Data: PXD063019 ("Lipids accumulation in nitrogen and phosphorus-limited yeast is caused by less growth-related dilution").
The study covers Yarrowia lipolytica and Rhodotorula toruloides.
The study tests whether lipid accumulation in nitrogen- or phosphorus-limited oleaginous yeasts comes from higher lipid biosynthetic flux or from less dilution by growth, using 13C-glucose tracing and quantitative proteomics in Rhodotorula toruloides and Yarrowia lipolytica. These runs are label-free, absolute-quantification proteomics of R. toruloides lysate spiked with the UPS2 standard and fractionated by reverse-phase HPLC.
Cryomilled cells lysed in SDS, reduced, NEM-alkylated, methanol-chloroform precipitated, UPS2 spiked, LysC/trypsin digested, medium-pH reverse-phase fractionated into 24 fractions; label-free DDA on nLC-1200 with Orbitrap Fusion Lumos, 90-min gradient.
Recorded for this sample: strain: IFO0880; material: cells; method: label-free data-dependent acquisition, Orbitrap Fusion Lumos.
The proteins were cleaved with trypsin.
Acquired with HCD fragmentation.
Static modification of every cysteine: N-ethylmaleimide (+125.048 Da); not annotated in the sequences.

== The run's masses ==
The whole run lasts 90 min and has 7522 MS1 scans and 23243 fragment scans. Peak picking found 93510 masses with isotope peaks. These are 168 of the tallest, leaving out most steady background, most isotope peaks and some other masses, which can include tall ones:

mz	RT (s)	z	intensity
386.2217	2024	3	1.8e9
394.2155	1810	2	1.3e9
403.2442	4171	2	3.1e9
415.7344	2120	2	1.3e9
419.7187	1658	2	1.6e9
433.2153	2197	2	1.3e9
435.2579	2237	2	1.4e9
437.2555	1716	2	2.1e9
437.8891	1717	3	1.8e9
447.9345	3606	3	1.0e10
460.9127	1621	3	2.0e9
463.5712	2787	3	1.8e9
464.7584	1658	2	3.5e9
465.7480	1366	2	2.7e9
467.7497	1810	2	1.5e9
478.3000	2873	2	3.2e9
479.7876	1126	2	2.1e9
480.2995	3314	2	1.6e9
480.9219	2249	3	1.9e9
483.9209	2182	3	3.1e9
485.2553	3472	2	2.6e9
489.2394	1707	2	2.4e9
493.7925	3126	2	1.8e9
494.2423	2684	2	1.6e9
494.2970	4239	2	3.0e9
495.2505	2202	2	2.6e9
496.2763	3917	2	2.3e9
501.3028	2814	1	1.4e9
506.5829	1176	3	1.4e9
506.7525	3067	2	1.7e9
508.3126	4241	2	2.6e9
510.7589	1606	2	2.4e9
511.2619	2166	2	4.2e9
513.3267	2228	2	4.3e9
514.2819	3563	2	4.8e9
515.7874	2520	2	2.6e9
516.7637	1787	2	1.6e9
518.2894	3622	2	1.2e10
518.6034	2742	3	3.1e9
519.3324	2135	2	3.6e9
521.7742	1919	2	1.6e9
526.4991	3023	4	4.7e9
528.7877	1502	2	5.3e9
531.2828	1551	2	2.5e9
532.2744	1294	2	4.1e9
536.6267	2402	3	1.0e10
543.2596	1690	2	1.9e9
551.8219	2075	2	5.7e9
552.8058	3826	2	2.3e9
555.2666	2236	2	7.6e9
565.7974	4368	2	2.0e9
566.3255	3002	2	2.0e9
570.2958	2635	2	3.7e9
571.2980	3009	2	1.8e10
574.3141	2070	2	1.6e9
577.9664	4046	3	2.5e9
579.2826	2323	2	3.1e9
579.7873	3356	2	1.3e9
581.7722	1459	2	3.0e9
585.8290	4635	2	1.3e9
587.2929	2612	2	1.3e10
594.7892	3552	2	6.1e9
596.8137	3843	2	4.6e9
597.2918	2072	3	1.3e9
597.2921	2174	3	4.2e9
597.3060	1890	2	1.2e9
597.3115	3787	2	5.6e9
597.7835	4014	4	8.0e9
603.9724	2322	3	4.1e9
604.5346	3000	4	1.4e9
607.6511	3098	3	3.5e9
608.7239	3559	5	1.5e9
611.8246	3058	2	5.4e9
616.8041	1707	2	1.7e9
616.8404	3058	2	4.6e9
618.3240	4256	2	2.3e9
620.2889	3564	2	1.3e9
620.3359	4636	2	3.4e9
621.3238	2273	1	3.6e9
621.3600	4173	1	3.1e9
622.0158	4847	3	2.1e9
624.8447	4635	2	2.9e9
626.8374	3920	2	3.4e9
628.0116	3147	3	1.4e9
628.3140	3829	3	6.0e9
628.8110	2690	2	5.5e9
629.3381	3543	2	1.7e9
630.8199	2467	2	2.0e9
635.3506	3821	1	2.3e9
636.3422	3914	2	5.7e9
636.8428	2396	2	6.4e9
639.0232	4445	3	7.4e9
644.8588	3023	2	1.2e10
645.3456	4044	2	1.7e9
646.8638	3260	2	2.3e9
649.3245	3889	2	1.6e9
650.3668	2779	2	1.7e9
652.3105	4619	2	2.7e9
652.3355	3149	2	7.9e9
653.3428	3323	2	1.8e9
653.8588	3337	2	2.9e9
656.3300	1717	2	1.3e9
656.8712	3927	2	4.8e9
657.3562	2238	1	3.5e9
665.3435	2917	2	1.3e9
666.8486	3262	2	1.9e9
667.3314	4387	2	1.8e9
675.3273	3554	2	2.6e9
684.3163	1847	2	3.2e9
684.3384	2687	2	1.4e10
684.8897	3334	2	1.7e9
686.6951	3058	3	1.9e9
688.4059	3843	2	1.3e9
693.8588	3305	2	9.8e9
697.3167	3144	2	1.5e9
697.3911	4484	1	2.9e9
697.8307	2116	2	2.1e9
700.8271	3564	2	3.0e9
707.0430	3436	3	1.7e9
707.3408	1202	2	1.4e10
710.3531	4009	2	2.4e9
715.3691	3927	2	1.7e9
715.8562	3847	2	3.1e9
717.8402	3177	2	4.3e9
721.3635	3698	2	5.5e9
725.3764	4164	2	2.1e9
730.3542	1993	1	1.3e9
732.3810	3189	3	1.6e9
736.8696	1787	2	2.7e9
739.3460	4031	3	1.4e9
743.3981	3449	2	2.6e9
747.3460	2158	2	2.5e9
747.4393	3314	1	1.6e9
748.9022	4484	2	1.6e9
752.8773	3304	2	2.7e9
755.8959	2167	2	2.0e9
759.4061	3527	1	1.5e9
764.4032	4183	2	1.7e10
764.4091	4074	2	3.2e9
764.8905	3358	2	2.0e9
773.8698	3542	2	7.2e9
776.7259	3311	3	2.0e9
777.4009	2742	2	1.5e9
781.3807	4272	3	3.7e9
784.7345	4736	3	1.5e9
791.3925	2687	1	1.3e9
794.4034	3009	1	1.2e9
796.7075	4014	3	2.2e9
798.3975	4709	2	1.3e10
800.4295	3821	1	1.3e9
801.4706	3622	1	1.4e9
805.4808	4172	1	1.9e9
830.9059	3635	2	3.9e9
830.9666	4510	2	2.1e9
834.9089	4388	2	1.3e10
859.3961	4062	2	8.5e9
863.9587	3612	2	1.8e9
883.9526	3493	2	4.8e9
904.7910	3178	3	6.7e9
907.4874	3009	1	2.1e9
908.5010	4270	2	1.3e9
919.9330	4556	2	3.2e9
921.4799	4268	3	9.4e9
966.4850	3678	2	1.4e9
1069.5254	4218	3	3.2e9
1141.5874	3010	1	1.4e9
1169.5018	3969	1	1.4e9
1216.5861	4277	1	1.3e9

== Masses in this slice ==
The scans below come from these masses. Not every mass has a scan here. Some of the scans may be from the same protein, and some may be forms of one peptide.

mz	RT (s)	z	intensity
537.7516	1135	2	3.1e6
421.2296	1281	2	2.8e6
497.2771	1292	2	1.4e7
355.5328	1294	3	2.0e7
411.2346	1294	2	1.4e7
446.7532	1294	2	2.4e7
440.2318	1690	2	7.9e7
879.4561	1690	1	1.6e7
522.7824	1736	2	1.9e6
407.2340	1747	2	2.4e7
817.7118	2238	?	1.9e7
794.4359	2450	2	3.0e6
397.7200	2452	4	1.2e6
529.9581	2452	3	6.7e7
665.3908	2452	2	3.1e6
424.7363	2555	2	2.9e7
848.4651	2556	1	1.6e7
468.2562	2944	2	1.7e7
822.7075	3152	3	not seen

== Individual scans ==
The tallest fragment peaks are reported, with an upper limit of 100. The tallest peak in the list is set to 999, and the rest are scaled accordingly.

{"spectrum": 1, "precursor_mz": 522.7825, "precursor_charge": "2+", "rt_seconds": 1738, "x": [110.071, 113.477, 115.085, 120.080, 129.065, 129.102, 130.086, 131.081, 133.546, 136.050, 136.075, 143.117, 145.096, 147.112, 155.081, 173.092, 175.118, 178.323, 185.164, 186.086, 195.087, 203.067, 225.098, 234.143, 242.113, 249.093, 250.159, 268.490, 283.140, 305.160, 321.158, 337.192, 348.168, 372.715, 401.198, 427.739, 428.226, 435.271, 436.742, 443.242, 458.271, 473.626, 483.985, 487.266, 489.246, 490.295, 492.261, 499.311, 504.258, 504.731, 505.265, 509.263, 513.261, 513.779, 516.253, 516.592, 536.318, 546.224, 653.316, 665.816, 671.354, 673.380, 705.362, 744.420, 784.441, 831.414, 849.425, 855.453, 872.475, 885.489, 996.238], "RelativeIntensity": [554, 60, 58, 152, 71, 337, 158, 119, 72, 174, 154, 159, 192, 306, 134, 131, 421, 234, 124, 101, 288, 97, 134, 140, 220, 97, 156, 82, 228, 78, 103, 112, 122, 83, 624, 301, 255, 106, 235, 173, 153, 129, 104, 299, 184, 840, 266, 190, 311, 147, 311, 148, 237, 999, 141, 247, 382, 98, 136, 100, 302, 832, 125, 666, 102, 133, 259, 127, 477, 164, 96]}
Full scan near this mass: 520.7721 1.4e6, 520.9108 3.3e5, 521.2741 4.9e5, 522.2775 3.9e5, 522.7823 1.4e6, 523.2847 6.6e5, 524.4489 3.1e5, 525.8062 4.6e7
What each peak is:
mz,ion
110.071,imm. H
120.080,imm. F
145.096,a2
155.081,b2-H2O
173.092,b2
175.118,y1
283.140,b3-H2O
305.160,y2-NH3
337.192,y5²⁺
372.715,y6²⁺
427.739,y7-H2O²⁺
428.226,y7-NH3²⁺
435.271,y3
436.742,y7²⁺
487.266,y8²⁺
513.779,parent-H2O²⁺
536.318,y4
673.380,y5
705.362,b7-H2O
744.420,y6
855.453,y7-NH3
872.475,y7
Assignment: ATQAHTLFR
ID confidence: very strong
Close rivals: n/a

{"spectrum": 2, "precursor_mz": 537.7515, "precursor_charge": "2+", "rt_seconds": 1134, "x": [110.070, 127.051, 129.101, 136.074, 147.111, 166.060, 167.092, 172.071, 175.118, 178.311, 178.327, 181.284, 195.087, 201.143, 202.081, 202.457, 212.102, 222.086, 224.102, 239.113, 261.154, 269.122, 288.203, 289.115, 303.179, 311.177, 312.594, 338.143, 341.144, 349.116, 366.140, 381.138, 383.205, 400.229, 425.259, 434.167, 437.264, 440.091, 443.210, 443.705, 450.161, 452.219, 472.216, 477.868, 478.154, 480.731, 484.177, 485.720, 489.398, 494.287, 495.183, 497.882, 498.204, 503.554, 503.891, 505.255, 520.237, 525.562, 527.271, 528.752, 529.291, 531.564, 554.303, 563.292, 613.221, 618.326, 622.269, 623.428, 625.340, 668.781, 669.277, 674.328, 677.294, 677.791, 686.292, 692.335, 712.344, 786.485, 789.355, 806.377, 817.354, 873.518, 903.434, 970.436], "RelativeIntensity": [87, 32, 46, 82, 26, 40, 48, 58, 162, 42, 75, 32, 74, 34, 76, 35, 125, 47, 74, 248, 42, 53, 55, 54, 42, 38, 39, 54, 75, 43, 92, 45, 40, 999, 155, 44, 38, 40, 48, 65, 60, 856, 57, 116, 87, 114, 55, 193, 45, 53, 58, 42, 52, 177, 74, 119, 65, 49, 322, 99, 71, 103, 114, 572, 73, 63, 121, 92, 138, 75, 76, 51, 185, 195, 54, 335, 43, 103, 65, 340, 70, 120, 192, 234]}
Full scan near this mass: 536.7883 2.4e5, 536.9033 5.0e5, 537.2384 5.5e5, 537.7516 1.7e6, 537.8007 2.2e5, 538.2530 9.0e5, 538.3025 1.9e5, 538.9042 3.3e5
What each peak is:
mz,ion
136.074,imm. Y
172.071,b2
175.118,y1
212.102,internal PN
269.122,b3
303.179,y3
341.144,internal PNE
366.140,b4-NH3
383.205,y4-NH3
400.229,y4
443.210,y8-H2O²⁺
443.705,y8-NH3²⁺
452.219,y8²⁺
472.216,y9-NH3²⁺
480.731,y9²⁺
495.183,b5-NH3
563.292,y5
674.328,y6-H2O
692.335,y6
789.355,y7-NH3
806.377,y7
903.434,y8
Assignment: NGPNEYPGAR
ID confidence: very strong
Close rivals: n/a

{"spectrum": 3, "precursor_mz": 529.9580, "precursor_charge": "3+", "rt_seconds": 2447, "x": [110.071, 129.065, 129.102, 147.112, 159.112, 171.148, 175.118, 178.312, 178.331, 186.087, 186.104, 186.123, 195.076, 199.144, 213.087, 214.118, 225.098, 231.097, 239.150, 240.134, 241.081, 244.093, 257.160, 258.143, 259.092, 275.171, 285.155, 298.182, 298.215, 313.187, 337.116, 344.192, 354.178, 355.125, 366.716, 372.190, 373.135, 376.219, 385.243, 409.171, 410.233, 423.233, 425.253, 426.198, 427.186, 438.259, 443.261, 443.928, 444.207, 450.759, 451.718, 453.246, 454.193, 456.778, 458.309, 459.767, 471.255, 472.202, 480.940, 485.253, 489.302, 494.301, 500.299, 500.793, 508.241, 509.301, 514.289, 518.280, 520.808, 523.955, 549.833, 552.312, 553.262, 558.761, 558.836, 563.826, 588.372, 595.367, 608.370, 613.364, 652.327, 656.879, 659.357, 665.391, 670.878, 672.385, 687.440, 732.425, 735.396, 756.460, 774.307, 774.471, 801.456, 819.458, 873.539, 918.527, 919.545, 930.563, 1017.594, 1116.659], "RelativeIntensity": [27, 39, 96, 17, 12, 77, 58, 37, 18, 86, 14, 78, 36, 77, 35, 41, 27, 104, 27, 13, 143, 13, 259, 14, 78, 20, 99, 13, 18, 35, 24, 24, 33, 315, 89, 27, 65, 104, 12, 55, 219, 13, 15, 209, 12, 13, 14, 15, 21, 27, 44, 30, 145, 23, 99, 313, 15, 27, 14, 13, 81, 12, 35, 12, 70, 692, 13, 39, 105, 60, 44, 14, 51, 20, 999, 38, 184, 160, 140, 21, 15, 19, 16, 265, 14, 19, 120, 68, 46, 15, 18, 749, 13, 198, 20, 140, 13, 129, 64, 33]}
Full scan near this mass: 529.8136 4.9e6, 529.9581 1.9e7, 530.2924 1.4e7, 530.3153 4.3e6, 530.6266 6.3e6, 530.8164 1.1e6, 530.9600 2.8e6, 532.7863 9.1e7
What each peak is:
mz,ion
110.071,imm. H
171.148,internal VV-CO
175.118,y1
186.123,internal NV-CO
199.144,internal VV
214.118,internal NV
225.098,internal SH
231.097,a2
241.081,b2-H2O
244.093,internal EN
259.092,b2
298.215,internal VVV
313.187,internal NVV
355.125,b3-H2O
366.716,y6²⁺
373.135,b3
385.243,internal VVVS
410.233,y7²⁺
423.233,internal VVSH
443.928,y12³⁺
444.207,a4
450.759,y8-H2O²⁺
454.193,b4-H2O
458.309,y4
459.767,y8²⁺
472.202,b4
500.299,y9-H2O²⁺
500.793,y9-NH3²⁺
509.301,y9²⁺
523.955,parent-H2O³⁺
549.833,y10-H2O²⁺
553.262,b5-H2O
558.836,y10²⁺
595.367,y5
608.370,y11²⁺
652.327,b6-H2O
656.879,y12-NH3²⁺
665.391,y12²⁺
732.425,y6
819.458,y7
918.527,y8
1017.594,y9
1116.659,y10
Assignment: EENVVVVSHHGLLR
ID confidence: very strong
Close rivals: n/a
Likely co-fragmented peptide: GAGVSVVITQK (2+, m/z 529.81): b2 129.065, y1 147.112, b3 186.087, y2 275.171, b4 285.155, b5 372.190, y3 376.219, b6 471.255, y4 489.302, y5 588.372, y6 687.440, y7 774.471, y8 873.539, y9 930.563

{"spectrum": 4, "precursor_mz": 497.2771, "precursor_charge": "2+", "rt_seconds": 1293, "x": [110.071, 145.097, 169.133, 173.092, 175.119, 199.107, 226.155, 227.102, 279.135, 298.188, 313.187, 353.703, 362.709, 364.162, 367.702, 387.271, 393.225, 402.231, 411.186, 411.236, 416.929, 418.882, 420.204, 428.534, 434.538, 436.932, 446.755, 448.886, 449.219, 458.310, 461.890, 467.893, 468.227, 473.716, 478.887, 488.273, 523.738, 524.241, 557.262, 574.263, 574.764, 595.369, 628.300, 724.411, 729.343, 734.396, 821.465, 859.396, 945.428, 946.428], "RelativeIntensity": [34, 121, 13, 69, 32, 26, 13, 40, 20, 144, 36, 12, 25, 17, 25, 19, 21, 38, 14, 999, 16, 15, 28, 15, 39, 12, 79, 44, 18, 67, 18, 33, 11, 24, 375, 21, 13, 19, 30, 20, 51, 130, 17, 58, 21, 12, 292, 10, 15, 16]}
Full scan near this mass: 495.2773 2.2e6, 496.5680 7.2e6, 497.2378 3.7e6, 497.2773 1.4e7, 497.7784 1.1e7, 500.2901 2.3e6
What each peak is:
mz,ion
110.071,imm. H
145.097,a2
173.092,b2
175.119,y1
199.107,internal PE-CO
227.102,internal PE
298.188,y5²⁺
353.703,y6-H2O²⁺
362.709,y6²⁺
364.162,internal PEH
387.271,y3
402.231,y7-H2O²⁺
411.236,y7²⁺
446.755,y8²⁺
458.310,y4
488.273,parent-H2O²⁺
595.369,y5
724.411,y6
821.465,y7
Assignment: TAPEHAVIR
ID confidence: very strong
Close rivals: n/a

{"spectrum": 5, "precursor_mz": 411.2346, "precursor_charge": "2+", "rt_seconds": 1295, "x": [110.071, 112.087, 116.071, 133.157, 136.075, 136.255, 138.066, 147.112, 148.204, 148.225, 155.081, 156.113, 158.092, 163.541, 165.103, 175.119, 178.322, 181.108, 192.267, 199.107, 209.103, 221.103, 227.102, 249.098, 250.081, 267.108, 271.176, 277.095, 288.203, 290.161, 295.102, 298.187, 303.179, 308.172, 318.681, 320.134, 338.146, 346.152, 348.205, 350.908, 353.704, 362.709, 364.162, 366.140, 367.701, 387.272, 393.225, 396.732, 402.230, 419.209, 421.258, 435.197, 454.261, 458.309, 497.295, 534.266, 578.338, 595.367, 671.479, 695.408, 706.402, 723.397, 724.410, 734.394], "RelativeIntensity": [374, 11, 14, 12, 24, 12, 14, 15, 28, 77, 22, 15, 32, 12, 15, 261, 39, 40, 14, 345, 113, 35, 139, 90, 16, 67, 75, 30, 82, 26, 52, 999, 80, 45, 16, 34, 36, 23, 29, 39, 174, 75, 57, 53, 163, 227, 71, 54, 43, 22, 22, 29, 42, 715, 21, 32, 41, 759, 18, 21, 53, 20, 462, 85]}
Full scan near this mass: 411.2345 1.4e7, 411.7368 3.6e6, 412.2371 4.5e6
Against scan 4, the neutral mass is about 172.09 Da lighter. The two peak together, so the shorter may have broken off the longer in the ion source. Recurring here: scan 4's y1, y3, y4, y5, y5²⁺, y6 and y6²⁺.
What each peak is:
mz,ion
110.071,imm. H
112.087,imm. R-NH3
158.092,y1-NH3
175.119,y1
181.108,internal HA-CO
199.107,a2
209.103,internal HA
227.102,b2
249.098,internal EH-H2O
267.108,internal EH
271.176,y2-NH3
288.203,y2
298.187,y5²⁺
308.172,internal HAV
320.134,internal EHA-H2O
338.146,internal EHA
346.152,b3-H2O
353.704,y6-H2O²⁺
362.709,y6²⁺
364.162,b3
387.272,y3
402.230,parent-H2O²⁺
421.258,internal HAVI
435.197,b4
458.309,y4
534.266,b5
578.338,y5-NH3
595.367,y5
706.402,y6-H2O
724.410,y6
Assignment: PEHAVIR
ID confidence: very strong
Close rivals: n/a

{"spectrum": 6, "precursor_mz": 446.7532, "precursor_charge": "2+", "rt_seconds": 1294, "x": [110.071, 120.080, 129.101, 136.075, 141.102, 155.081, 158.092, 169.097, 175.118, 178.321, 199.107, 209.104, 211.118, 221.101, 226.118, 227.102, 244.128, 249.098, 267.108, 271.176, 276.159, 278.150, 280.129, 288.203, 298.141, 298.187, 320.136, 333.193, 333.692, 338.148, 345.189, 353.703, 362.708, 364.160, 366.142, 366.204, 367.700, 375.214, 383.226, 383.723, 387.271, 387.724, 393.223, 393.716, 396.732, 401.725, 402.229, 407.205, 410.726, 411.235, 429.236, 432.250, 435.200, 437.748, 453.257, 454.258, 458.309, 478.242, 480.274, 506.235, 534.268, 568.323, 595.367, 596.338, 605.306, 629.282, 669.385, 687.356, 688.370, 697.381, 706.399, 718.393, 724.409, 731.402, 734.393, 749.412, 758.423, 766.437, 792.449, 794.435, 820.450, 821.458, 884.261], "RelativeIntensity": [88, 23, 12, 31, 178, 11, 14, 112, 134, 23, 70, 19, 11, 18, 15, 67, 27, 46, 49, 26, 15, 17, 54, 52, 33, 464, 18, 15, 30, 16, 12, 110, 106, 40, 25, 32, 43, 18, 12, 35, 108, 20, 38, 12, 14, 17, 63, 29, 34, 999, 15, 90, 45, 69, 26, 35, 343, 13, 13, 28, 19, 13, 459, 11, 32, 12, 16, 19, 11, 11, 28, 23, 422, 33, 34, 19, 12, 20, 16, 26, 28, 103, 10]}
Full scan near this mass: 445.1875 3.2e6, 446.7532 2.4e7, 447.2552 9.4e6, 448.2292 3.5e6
Against scan 5, this peptide measures about 71.04 Da heavier. The two peak together, so the shorter may have broken off the longer in the ion source. The peaks in common include scan 5's y1, y2, y3, y4, y5, y5²⁺, y6 and y6²⁺. Moved by the same mass: that scan's b2 to 298.141 (b3 here), b3 to 435.200 (b4 here), b4 to 506.235 (b5 here), b5 to 605.306 (b6 here).
What each peak is:
mz,ion
110.071,imm. H
141.102,a2
158.092,y1-NH3
169.097,b2
175.118,y1
199.107,internal PE-CO
209.104,internal HA
227.102,internal PE
249.098,internal EH-H2O
267.108,internal EH
271.176,y2-NH3
280.129,b3-H2O
288.203,y2
298.141,b3
298.187,y5²⁺
320.136,internal EHA-H2O
338.148,internal EHA
353.703,y6-H2O²⁺
362.708,y6²⁺
364.160,internal PEH
387.271,y3
402.229,y7-H2O²⁺
407.205,a4
411.235,y7²⁺
435.200,b4
437.748,parent-H2O²⁺
458.309,y4
478.242,a5
506.235,b5
534.268,internal PEHAV
595.367,y5
605.306,b6
706.399,y6-H2O
718.393,b7
724.409,y6
821.458,y7
Assignment: APEHAVIR
ID confidence: very strong
Close rivals: n/a

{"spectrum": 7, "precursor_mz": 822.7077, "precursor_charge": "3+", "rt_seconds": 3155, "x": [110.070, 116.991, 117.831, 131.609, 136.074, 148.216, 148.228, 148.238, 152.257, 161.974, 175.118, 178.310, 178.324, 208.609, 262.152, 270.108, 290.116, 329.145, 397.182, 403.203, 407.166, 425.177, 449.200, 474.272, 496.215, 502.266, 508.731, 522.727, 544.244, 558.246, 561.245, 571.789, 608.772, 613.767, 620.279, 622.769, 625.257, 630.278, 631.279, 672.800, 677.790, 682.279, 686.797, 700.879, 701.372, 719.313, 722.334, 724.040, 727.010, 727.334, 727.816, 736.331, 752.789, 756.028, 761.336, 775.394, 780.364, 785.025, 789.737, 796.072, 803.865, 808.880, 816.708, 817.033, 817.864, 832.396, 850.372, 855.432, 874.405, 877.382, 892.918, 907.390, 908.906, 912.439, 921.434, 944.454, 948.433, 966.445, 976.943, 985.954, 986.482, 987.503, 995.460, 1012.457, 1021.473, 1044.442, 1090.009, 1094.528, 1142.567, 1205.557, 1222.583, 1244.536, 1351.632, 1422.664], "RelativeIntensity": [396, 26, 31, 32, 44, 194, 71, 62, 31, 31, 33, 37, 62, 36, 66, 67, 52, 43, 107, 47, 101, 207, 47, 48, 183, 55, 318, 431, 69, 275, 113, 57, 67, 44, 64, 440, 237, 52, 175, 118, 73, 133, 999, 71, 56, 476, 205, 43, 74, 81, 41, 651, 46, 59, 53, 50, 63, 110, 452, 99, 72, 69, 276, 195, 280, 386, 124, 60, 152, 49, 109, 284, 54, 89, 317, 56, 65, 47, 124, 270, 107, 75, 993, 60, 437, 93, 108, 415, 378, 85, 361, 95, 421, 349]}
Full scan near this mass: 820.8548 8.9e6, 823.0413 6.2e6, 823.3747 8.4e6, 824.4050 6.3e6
What each peak is:
mz,ion
110.070,imm. H
136.074,imm. Y
175.118,y1
262.152,y2
270.108,b3-H2O
329.145,internal AEQ
397.182,a4
407.166,b4-H2O
425.177,b4
496.215,b5
522.727,b11²⁺
558.246,b12²⁺
561.245,y4
613.767,b13-H2O²⁺
622.769,b13²⁺
625.257,b6
677.790,b14-H2O²⁺
682.279,b7
686.797,b14²⁺
719.313,y6
727.816,b15-NH3²⁺
736.331,b15²⁺
780.364,y13²⁺
785.025,y22³⁺
808.880,y14²⁺
816.708,parent-H2O³⁺
817.033,parent-NH3³⁺
817.864,b16²⁺
832.396,y7
850.372,b9
874.405,b17²⁺
892.918,y16²⁺
907.390,b10
921.434,y17²⁺
976.943,y18-H2O²⁺
985.954,y18²⁺
995.460,y8
1021.473,y19²⁺
1044.442,b11
1090.009,y20²⁺
1094.528,y9
1205.557,y10-NH3
1222.583,y10
1244.536,b13
1351.632,y11
1422.664,y12
Assignment: (ac)-ASSHAEGPAGHAEQVYISAACSR
ID confidence: very strong
Close rivals: n/a

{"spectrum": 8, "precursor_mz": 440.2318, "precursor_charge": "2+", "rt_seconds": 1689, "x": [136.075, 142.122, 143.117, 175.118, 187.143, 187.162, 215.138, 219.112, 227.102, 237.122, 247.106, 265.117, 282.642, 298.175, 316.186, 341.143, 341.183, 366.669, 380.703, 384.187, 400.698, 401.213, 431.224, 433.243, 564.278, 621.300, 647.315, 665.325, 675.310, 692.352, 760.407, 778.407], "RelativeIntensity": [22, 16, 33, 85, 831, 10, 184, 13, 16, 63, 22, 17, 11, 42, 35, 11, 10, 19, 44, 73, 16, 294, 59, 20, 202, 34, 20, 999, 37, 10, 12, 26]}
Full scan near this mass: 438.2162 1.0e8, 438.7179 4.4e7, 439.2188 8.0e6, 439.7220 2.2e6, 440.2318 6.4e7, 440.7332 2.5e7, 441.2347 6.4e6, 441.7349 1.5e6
What each peak is:
mz,ion
136.075,imm. Y
175.118,y1
187.143,a2
215.138,b2
227.102,internal PE
237.122,internal TY-CO
247.106,internal TY-H2O
265.117,internal TY
282.642,y4²⁺
298.175,b3-H2O
316.186,b3
380.703,y6-H2O²⁺
384.187,y3-NH3
401.213,y3
431.224,parent-H2O²⁺
564.278,y4
647.315,y5-H2O
665.325,y5
778.407,y6
Assignment: TLTYPER
ID confidence: very strong
Close rivals: n/a

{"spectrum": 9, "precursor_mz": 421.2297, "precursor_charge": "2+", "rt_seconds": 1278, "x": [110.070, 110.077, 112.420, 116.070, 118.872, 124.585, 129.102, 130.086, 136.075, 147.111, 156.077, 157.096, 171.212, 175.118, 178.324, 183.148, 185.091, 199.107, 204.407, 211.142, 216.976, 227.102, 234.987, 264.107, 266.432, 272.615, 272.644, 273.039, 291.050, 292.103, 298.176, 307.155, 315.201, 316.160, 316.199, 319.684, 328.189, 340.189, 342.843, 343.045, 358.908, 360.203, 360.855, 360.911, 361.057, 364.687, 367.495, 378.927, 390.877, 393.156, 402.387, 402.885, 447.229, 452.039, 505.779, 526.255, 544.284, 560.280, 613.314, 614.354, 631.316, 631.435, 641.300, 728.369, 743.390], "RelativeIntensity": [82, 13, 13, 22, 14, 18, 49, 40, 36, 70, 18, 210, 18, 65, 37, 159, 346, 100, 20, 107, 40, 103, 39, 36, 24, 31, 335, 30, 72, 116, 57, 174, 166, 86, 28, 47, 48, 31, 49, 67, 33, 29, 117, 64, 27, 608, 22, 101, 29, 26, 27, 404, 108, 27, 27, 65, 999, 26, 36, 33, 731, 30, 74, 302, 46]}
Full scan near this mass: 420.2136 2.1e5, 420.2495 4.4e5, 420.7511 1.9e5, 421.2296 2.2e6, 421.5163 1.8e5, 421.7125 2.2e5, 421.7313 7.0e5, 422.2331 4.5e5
What each peak is:
mz,ion
157.096,internal PS-CO
175.118,y1
183.148,a2
185.091,internal PS
211.142,b2
272.644,y5²⁺
298.176,b3
307.155,y6-H2O²⁺
316.160,y6²⁺
360.203,y3
364.687,y7²⁺
447.229,y4
544.284,y5
613.314,y6-H2O
631.316,y6
728.369,y7
Assignment: LPSPSNAR
ID confidence: strong
Close rivals: n/a

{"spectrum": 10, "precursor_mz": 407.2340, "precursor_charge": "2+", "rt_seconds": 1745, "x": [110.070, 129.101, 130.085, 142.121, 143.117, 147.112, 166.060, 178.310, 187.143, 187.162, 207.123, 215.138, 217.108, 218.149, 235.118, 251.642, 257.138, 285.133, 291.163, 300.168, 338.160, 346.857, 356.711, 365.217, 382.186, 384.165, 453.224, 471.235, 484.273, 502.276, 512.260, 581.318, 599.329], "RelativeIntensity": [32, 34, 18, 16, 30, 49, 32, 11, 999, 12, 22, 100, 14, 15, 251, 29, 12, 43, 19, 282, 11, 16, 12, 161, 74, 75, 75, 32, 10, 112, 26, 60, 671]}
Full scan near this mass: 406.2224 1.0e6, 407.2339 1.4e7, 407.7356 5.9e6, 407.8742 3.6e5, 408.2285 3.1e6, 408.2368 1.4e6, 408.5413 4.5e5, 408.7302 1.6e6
What each peak is:
mz,ion
110.070,imm. H
129.101,y1-H2O
130.085,y1-NH3
147.112,y1
187.143,a2
207.123,internal PH-CO
215.138,b2
218.149,y2
235.118,internal PH
251.642,y4²⁺
257.138,internal HF-CO
285.133,internal HF
300.168,y5²⁺
356.711,y6²⁺
365.217,y3
382.186,internal PHF
453.224,internal PHFA
502.276,y4
599.329,y5
Assignment: TLPHFAK
ID confidence: very strong
Close rivals: n/a

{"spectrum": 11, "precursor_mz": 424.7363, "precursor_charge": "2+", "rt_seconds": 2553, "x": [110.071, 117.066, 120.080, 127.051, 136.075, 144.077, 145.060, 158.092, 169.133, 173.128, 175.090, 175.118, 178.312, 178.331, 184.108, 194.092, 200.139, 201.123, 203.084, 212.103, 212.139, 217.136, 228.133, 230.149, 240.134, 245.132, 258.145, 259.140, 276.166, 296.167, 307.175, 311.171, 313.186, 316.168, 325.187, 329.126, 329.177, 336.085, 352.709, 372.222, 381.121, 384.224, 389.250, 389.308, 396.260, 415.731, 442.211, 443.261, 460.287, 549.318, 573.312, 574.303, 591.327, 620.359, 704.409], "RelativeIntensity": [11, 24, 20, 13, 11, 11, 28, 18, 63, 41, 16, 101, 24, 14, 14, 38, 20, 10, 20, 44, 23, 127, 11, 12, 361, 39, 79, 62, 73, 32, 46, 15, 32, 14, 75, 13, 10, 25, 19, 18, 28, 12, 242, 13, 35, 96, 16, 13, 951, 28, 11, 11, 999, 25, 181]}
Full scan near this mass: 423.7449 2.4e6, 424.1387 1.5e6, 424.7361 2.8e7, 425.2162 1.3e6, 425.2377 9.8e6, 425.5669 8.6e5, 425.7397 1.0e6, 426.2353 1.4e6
What each peak is:
mz,ion
117.066,a2
127.051,b2-H2O
145.060,b2
158.092,y1-NH3
173.128,internal SL-CO
175.090,internal MA-CO
175.118,y1
201.123,internal SL
203.084,internal MA
217.136,internal LM-CO
230.149,a3
240.134,b3-H2O
245.132,internal LM
258.145,b3
259.140,y2-NH3
276.166,y2
296.167,y5²⁺
316.168,internal LMA
352.709,y6²⁺
372.222,y3-NH3
389.250,y3
415.731,parent-H2O²⁺
442.211,b5-H2O
443.261,y4-NH3
460.287,y4
574.303,y5-NH3
591.327,y5
704.409,y6
Assignment: GSLMAITR
ID confidence: very strong
Close rivals: n/a

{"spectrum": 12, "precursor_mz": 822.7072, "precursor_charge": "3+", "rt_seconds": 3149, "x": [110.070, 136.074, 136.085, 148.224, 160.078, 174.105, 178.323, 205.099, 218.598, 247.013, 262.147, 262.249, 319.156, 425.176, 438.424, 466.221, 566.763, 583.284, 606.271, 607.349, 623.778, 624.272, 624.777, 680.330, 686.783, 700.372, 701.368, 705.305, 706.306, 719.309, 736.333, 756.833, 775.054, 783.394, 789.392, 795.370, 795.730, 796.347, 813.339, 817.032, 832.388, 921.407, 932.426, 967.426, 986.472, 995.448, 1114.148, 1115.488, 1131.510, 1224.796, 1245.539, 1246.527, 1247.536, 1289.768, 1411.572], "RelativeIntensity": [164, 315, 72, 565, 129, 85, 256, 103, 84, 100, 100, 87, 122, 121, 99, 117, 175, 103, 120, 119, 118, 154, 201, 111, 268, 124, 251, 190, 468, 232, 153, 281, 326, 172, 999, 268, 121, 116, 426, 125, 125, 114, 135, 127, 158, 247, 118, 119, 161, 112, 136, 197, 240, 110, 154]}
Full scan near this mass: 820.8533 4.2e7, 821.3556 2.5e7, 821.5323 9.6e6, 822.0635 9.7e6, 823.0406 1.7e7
The same precursor as scan 7 and at about the same time. The peaks in common include scan 7's b4, b14²⁺, b15²⁺, y2, y6, y7 and y8.
What each peak is:
mz,ion
110.070,imm. H
136.074,imm. Y
262.147,y2
425.176,b4
686.783,b14²⁺
719.309,y6
736.333,b15²⁺
817.032,parent-NH3³⁺
832.388,y7
995.448,y8
1115.488,b12
Assignment: (ac)-ASSHAEGPAGHAEQVYISAACSR
ID confidence: strong
Close rivals: n/a

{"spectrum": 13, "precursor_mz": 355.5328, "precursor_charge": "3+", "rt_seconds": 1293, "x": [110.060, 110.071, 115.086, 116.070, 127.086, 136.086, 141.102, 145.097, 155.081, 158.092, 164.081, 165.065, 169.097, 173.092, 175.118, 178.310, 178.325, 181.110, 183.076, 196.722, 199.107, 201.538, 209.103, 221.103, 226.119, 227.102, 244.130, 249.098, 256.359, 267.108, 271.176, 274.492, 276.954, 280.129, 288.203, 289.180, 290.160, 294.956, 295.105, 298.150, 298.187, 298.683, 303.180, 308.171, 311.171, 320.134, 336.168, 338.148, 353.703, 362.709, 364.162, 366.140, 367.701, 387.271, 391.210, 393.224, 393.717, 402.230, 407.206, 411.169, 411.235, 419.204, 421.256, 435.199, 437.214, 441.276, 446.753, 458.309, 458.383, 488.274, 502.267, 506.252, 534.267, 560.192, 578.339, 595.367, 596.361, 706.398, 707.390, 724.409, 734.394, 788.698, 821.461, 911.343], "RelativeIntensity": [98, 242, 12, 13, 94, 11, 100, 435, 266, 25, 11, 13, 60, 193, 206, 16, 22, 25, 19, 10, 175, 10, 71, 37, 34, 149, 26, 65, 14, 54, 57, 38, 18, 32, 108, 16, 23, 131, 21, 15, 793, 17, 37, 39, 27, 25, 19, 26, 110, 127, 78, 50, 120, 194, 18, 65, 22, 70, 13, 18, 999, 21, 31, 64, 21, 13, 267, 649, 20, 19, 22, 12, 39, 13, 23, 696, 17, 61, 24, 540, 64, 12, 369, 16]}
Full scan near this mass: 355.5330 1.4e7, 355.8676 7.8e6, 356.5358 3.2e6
Against scan 4, the neutral mass is about 71.04 Da heavier. The two peak together, so the shorter may have broken off the longer in the ion source. Shared peaks include that scan's y4, y5, y5²⁺, y6, y6²⁺, y7, y7²⁺ and y8²⁺. Shifted by that mass: scan 4's b2 to 244.130 (b3 here).
What each peak is:
mz,ion
110.071,imm. H
141.102,internal AP-CO
145.097,a2
155.081,b2-H2O
158.092,y1-NH3
169.097,internal AP
173.092,b2
175.118,y1
181.110,internal HA-CO
199.107,internal PE-CO
209.103,internal HA
226.119,b3-H2O
227.102,internal PE
244.130,b3
249.098,internal EH-H2O
267.108,internal EH
271.176,y2-NH3
274.492,y7³⁺
288.203,y2
298.187,y5²⁺
308.171,internal HAV
320.134,internal EHA-H2O
338.148,internal EHA
353.703,y6-H2O²⁺
362.709,y6²⁺
364.162,internal PEH
387.271,y3
402.230,y7-H2O²⁺
411.235,y7²⁺
421.256,internal HAVI
435.199,internal APEH
437.214,internal EHAV
446.753,y8²⁺
458.309,y4
488.274,y9-H2O²⁺
534.267,internal PEHAV
578.339,y5-NH3
595.367,y5
706.398,y6-H2O
724.409,y6
821.461,y7
Assignment: ATAPEHAVIR
ID confidence: very strong
Close rivals: n/a

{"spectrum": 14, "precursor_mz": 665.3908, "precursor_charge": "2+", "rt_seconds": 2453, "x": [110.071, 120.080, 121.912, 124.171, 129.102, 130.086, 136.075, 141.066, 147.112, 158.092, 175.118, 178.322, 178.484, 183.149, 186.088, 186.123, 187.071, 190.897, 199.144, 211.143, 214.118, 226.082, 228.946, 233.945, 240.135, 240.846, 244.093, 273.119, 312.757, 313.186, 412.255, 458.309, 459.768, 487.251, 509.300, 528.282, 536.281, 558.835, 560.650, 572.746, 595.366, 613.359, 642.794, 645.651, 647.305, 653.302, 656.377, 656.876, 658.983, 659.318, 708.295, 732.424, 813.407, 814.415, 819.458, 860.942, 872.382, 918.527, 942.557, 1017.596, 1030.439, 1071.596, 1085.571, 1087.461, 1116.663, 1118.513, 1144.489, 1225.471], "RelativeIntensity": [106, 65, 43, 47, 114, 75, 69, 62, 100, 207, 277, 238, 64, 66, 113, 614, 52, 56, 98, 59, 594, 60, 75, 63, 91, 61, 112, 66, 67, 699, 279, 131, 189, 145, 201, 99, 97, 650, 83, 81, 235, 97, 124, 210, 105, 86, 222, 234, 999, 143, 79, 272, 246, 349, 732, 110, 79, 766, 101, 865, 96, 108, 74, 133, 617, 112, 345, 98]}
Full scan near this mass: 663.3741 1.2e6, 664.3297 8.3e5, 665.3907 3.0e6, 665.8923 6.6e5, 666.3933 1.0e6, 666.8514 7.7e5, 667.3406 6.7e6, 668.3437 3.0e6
Against scan 3, this peptide measures about 258.09 Da lighter. The two peak together, so the shorter may have broken off the longer in the ion source. Shared peaks include scan 3's y6, y7, y8, y8²⁺, y9, y9²⁺, y10 and y10²⁺. Moved by the same mass: that scan's b4 to 214.118 (b2 here).
What each peak is:
mz,ion
110.071,imm. H
158.092,y1-NH3
175.118,y1
186.123,a2
199.144,internal VV
214.118,b2
313.186,b3
412.255,b4
458.309,y4
459.768,y8²⁺
509.300,y9²⁺
558.835,y10²⁺
595.366,y5
656.876,parent-NH3²⁺
732.424,y6
819.458,y7
918.527,y8
1017.596,y9
1116.663,y10
Assignment: NVVVVSHHGLLR
ID confidence: very strong
Close rivals: n/a

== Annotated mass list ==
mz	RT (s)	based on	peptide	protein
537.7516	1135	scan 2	NGPNEYPGAR	DNA-directed RNA polymerase subunit (A0A0K3CFM9)
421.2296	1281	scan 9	LPSPSNAR	Elongator complex protein 2 (A0A2T0A963)
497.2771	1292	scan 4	TAPEHAVIR	Elongator complex protein 2 (A0A2T0A963)
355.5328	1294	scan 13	ATAPEHAVIR	Elongator complex protein 2 (A0A2T0A963)
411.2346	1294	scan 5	PEHAVIR	Elongator complex protein 2 (A0A2T0A963)
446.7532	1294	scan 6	APEHAVIR	Elongator complex protein 2 (A0A2T0A963)
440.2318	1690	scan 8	TLTYPER	DNA-directed RNA polymerase subunit (A0A0K3CFM9)
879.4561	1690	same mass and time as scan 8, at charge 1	TLTYPER	DNA-directed RNA polymerase subunit (A0A0K3CFM9)
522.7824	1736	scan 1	ATQAHTLFR	DNA-directed RNA polymerase subunit (A0A0K3CFM9)
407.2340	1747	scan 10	TLPHFAK	DNA-directed RNA polymerase subunit (A0A0K3CFM9)
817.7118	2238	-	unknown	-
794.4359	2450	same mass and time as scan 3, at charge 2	EENVVVVSHHGLLR	RHTO0S11e03136g1_1 (A0A061BFB0)
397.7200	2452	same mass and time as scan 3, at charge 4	EENVVVVSHHGLLR	RHTO0S11e03136g1_1 (A0A061BFB0)
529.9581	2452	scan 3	EENVVVVSHHGLLR	RHTO0S11e03136g1_1 (A0A061BFB0)
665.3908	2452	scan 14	NVVVVSHHGLLR	RHTO0S11e03136g1_1 (A0A061BFB0)
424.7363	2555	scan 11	GSLMAITR	DNA-directed RNA polymerase subunit (A0A0K3CFM9)
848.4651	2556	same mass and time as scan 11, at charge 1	GSLMAITR	DNA-directed RNA polymerase subunit (A0A0K3CFM9)
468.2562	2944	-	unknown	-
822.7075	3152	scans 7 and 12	(ac)-ASSHAEGPAGHAEQVYISAACSR	Elongator complex protein 2 (A0A2T0A963)

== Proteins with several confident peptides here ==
- Scans 1, 2, 8, 10 and 11: 5 peptides of DNA-directed RNA polymerase subunit (FGENESH: predicted gene_6.88, A0A0K3CFM9). These scans cover residues 216-224, 386-392, 407-416, 795-801 and 1395-1402 of its 1766 residues.
- Scans 3 and 14: 2 peptides of RHTO0S11e03136g1_1 (RHTO0S_11e03136g, A0A061BFB0). These scans cover residues 165-178 of its 226 residues.
- Scans 4, 5, 6, 7, 9, 12 and 13: 6 peptides of Elongator complex protein 2 (AAT19DRAFT_14918, A0A2T0A963). These scans cover residues 2-24, 647-656 and 836-843 of its 860 residues.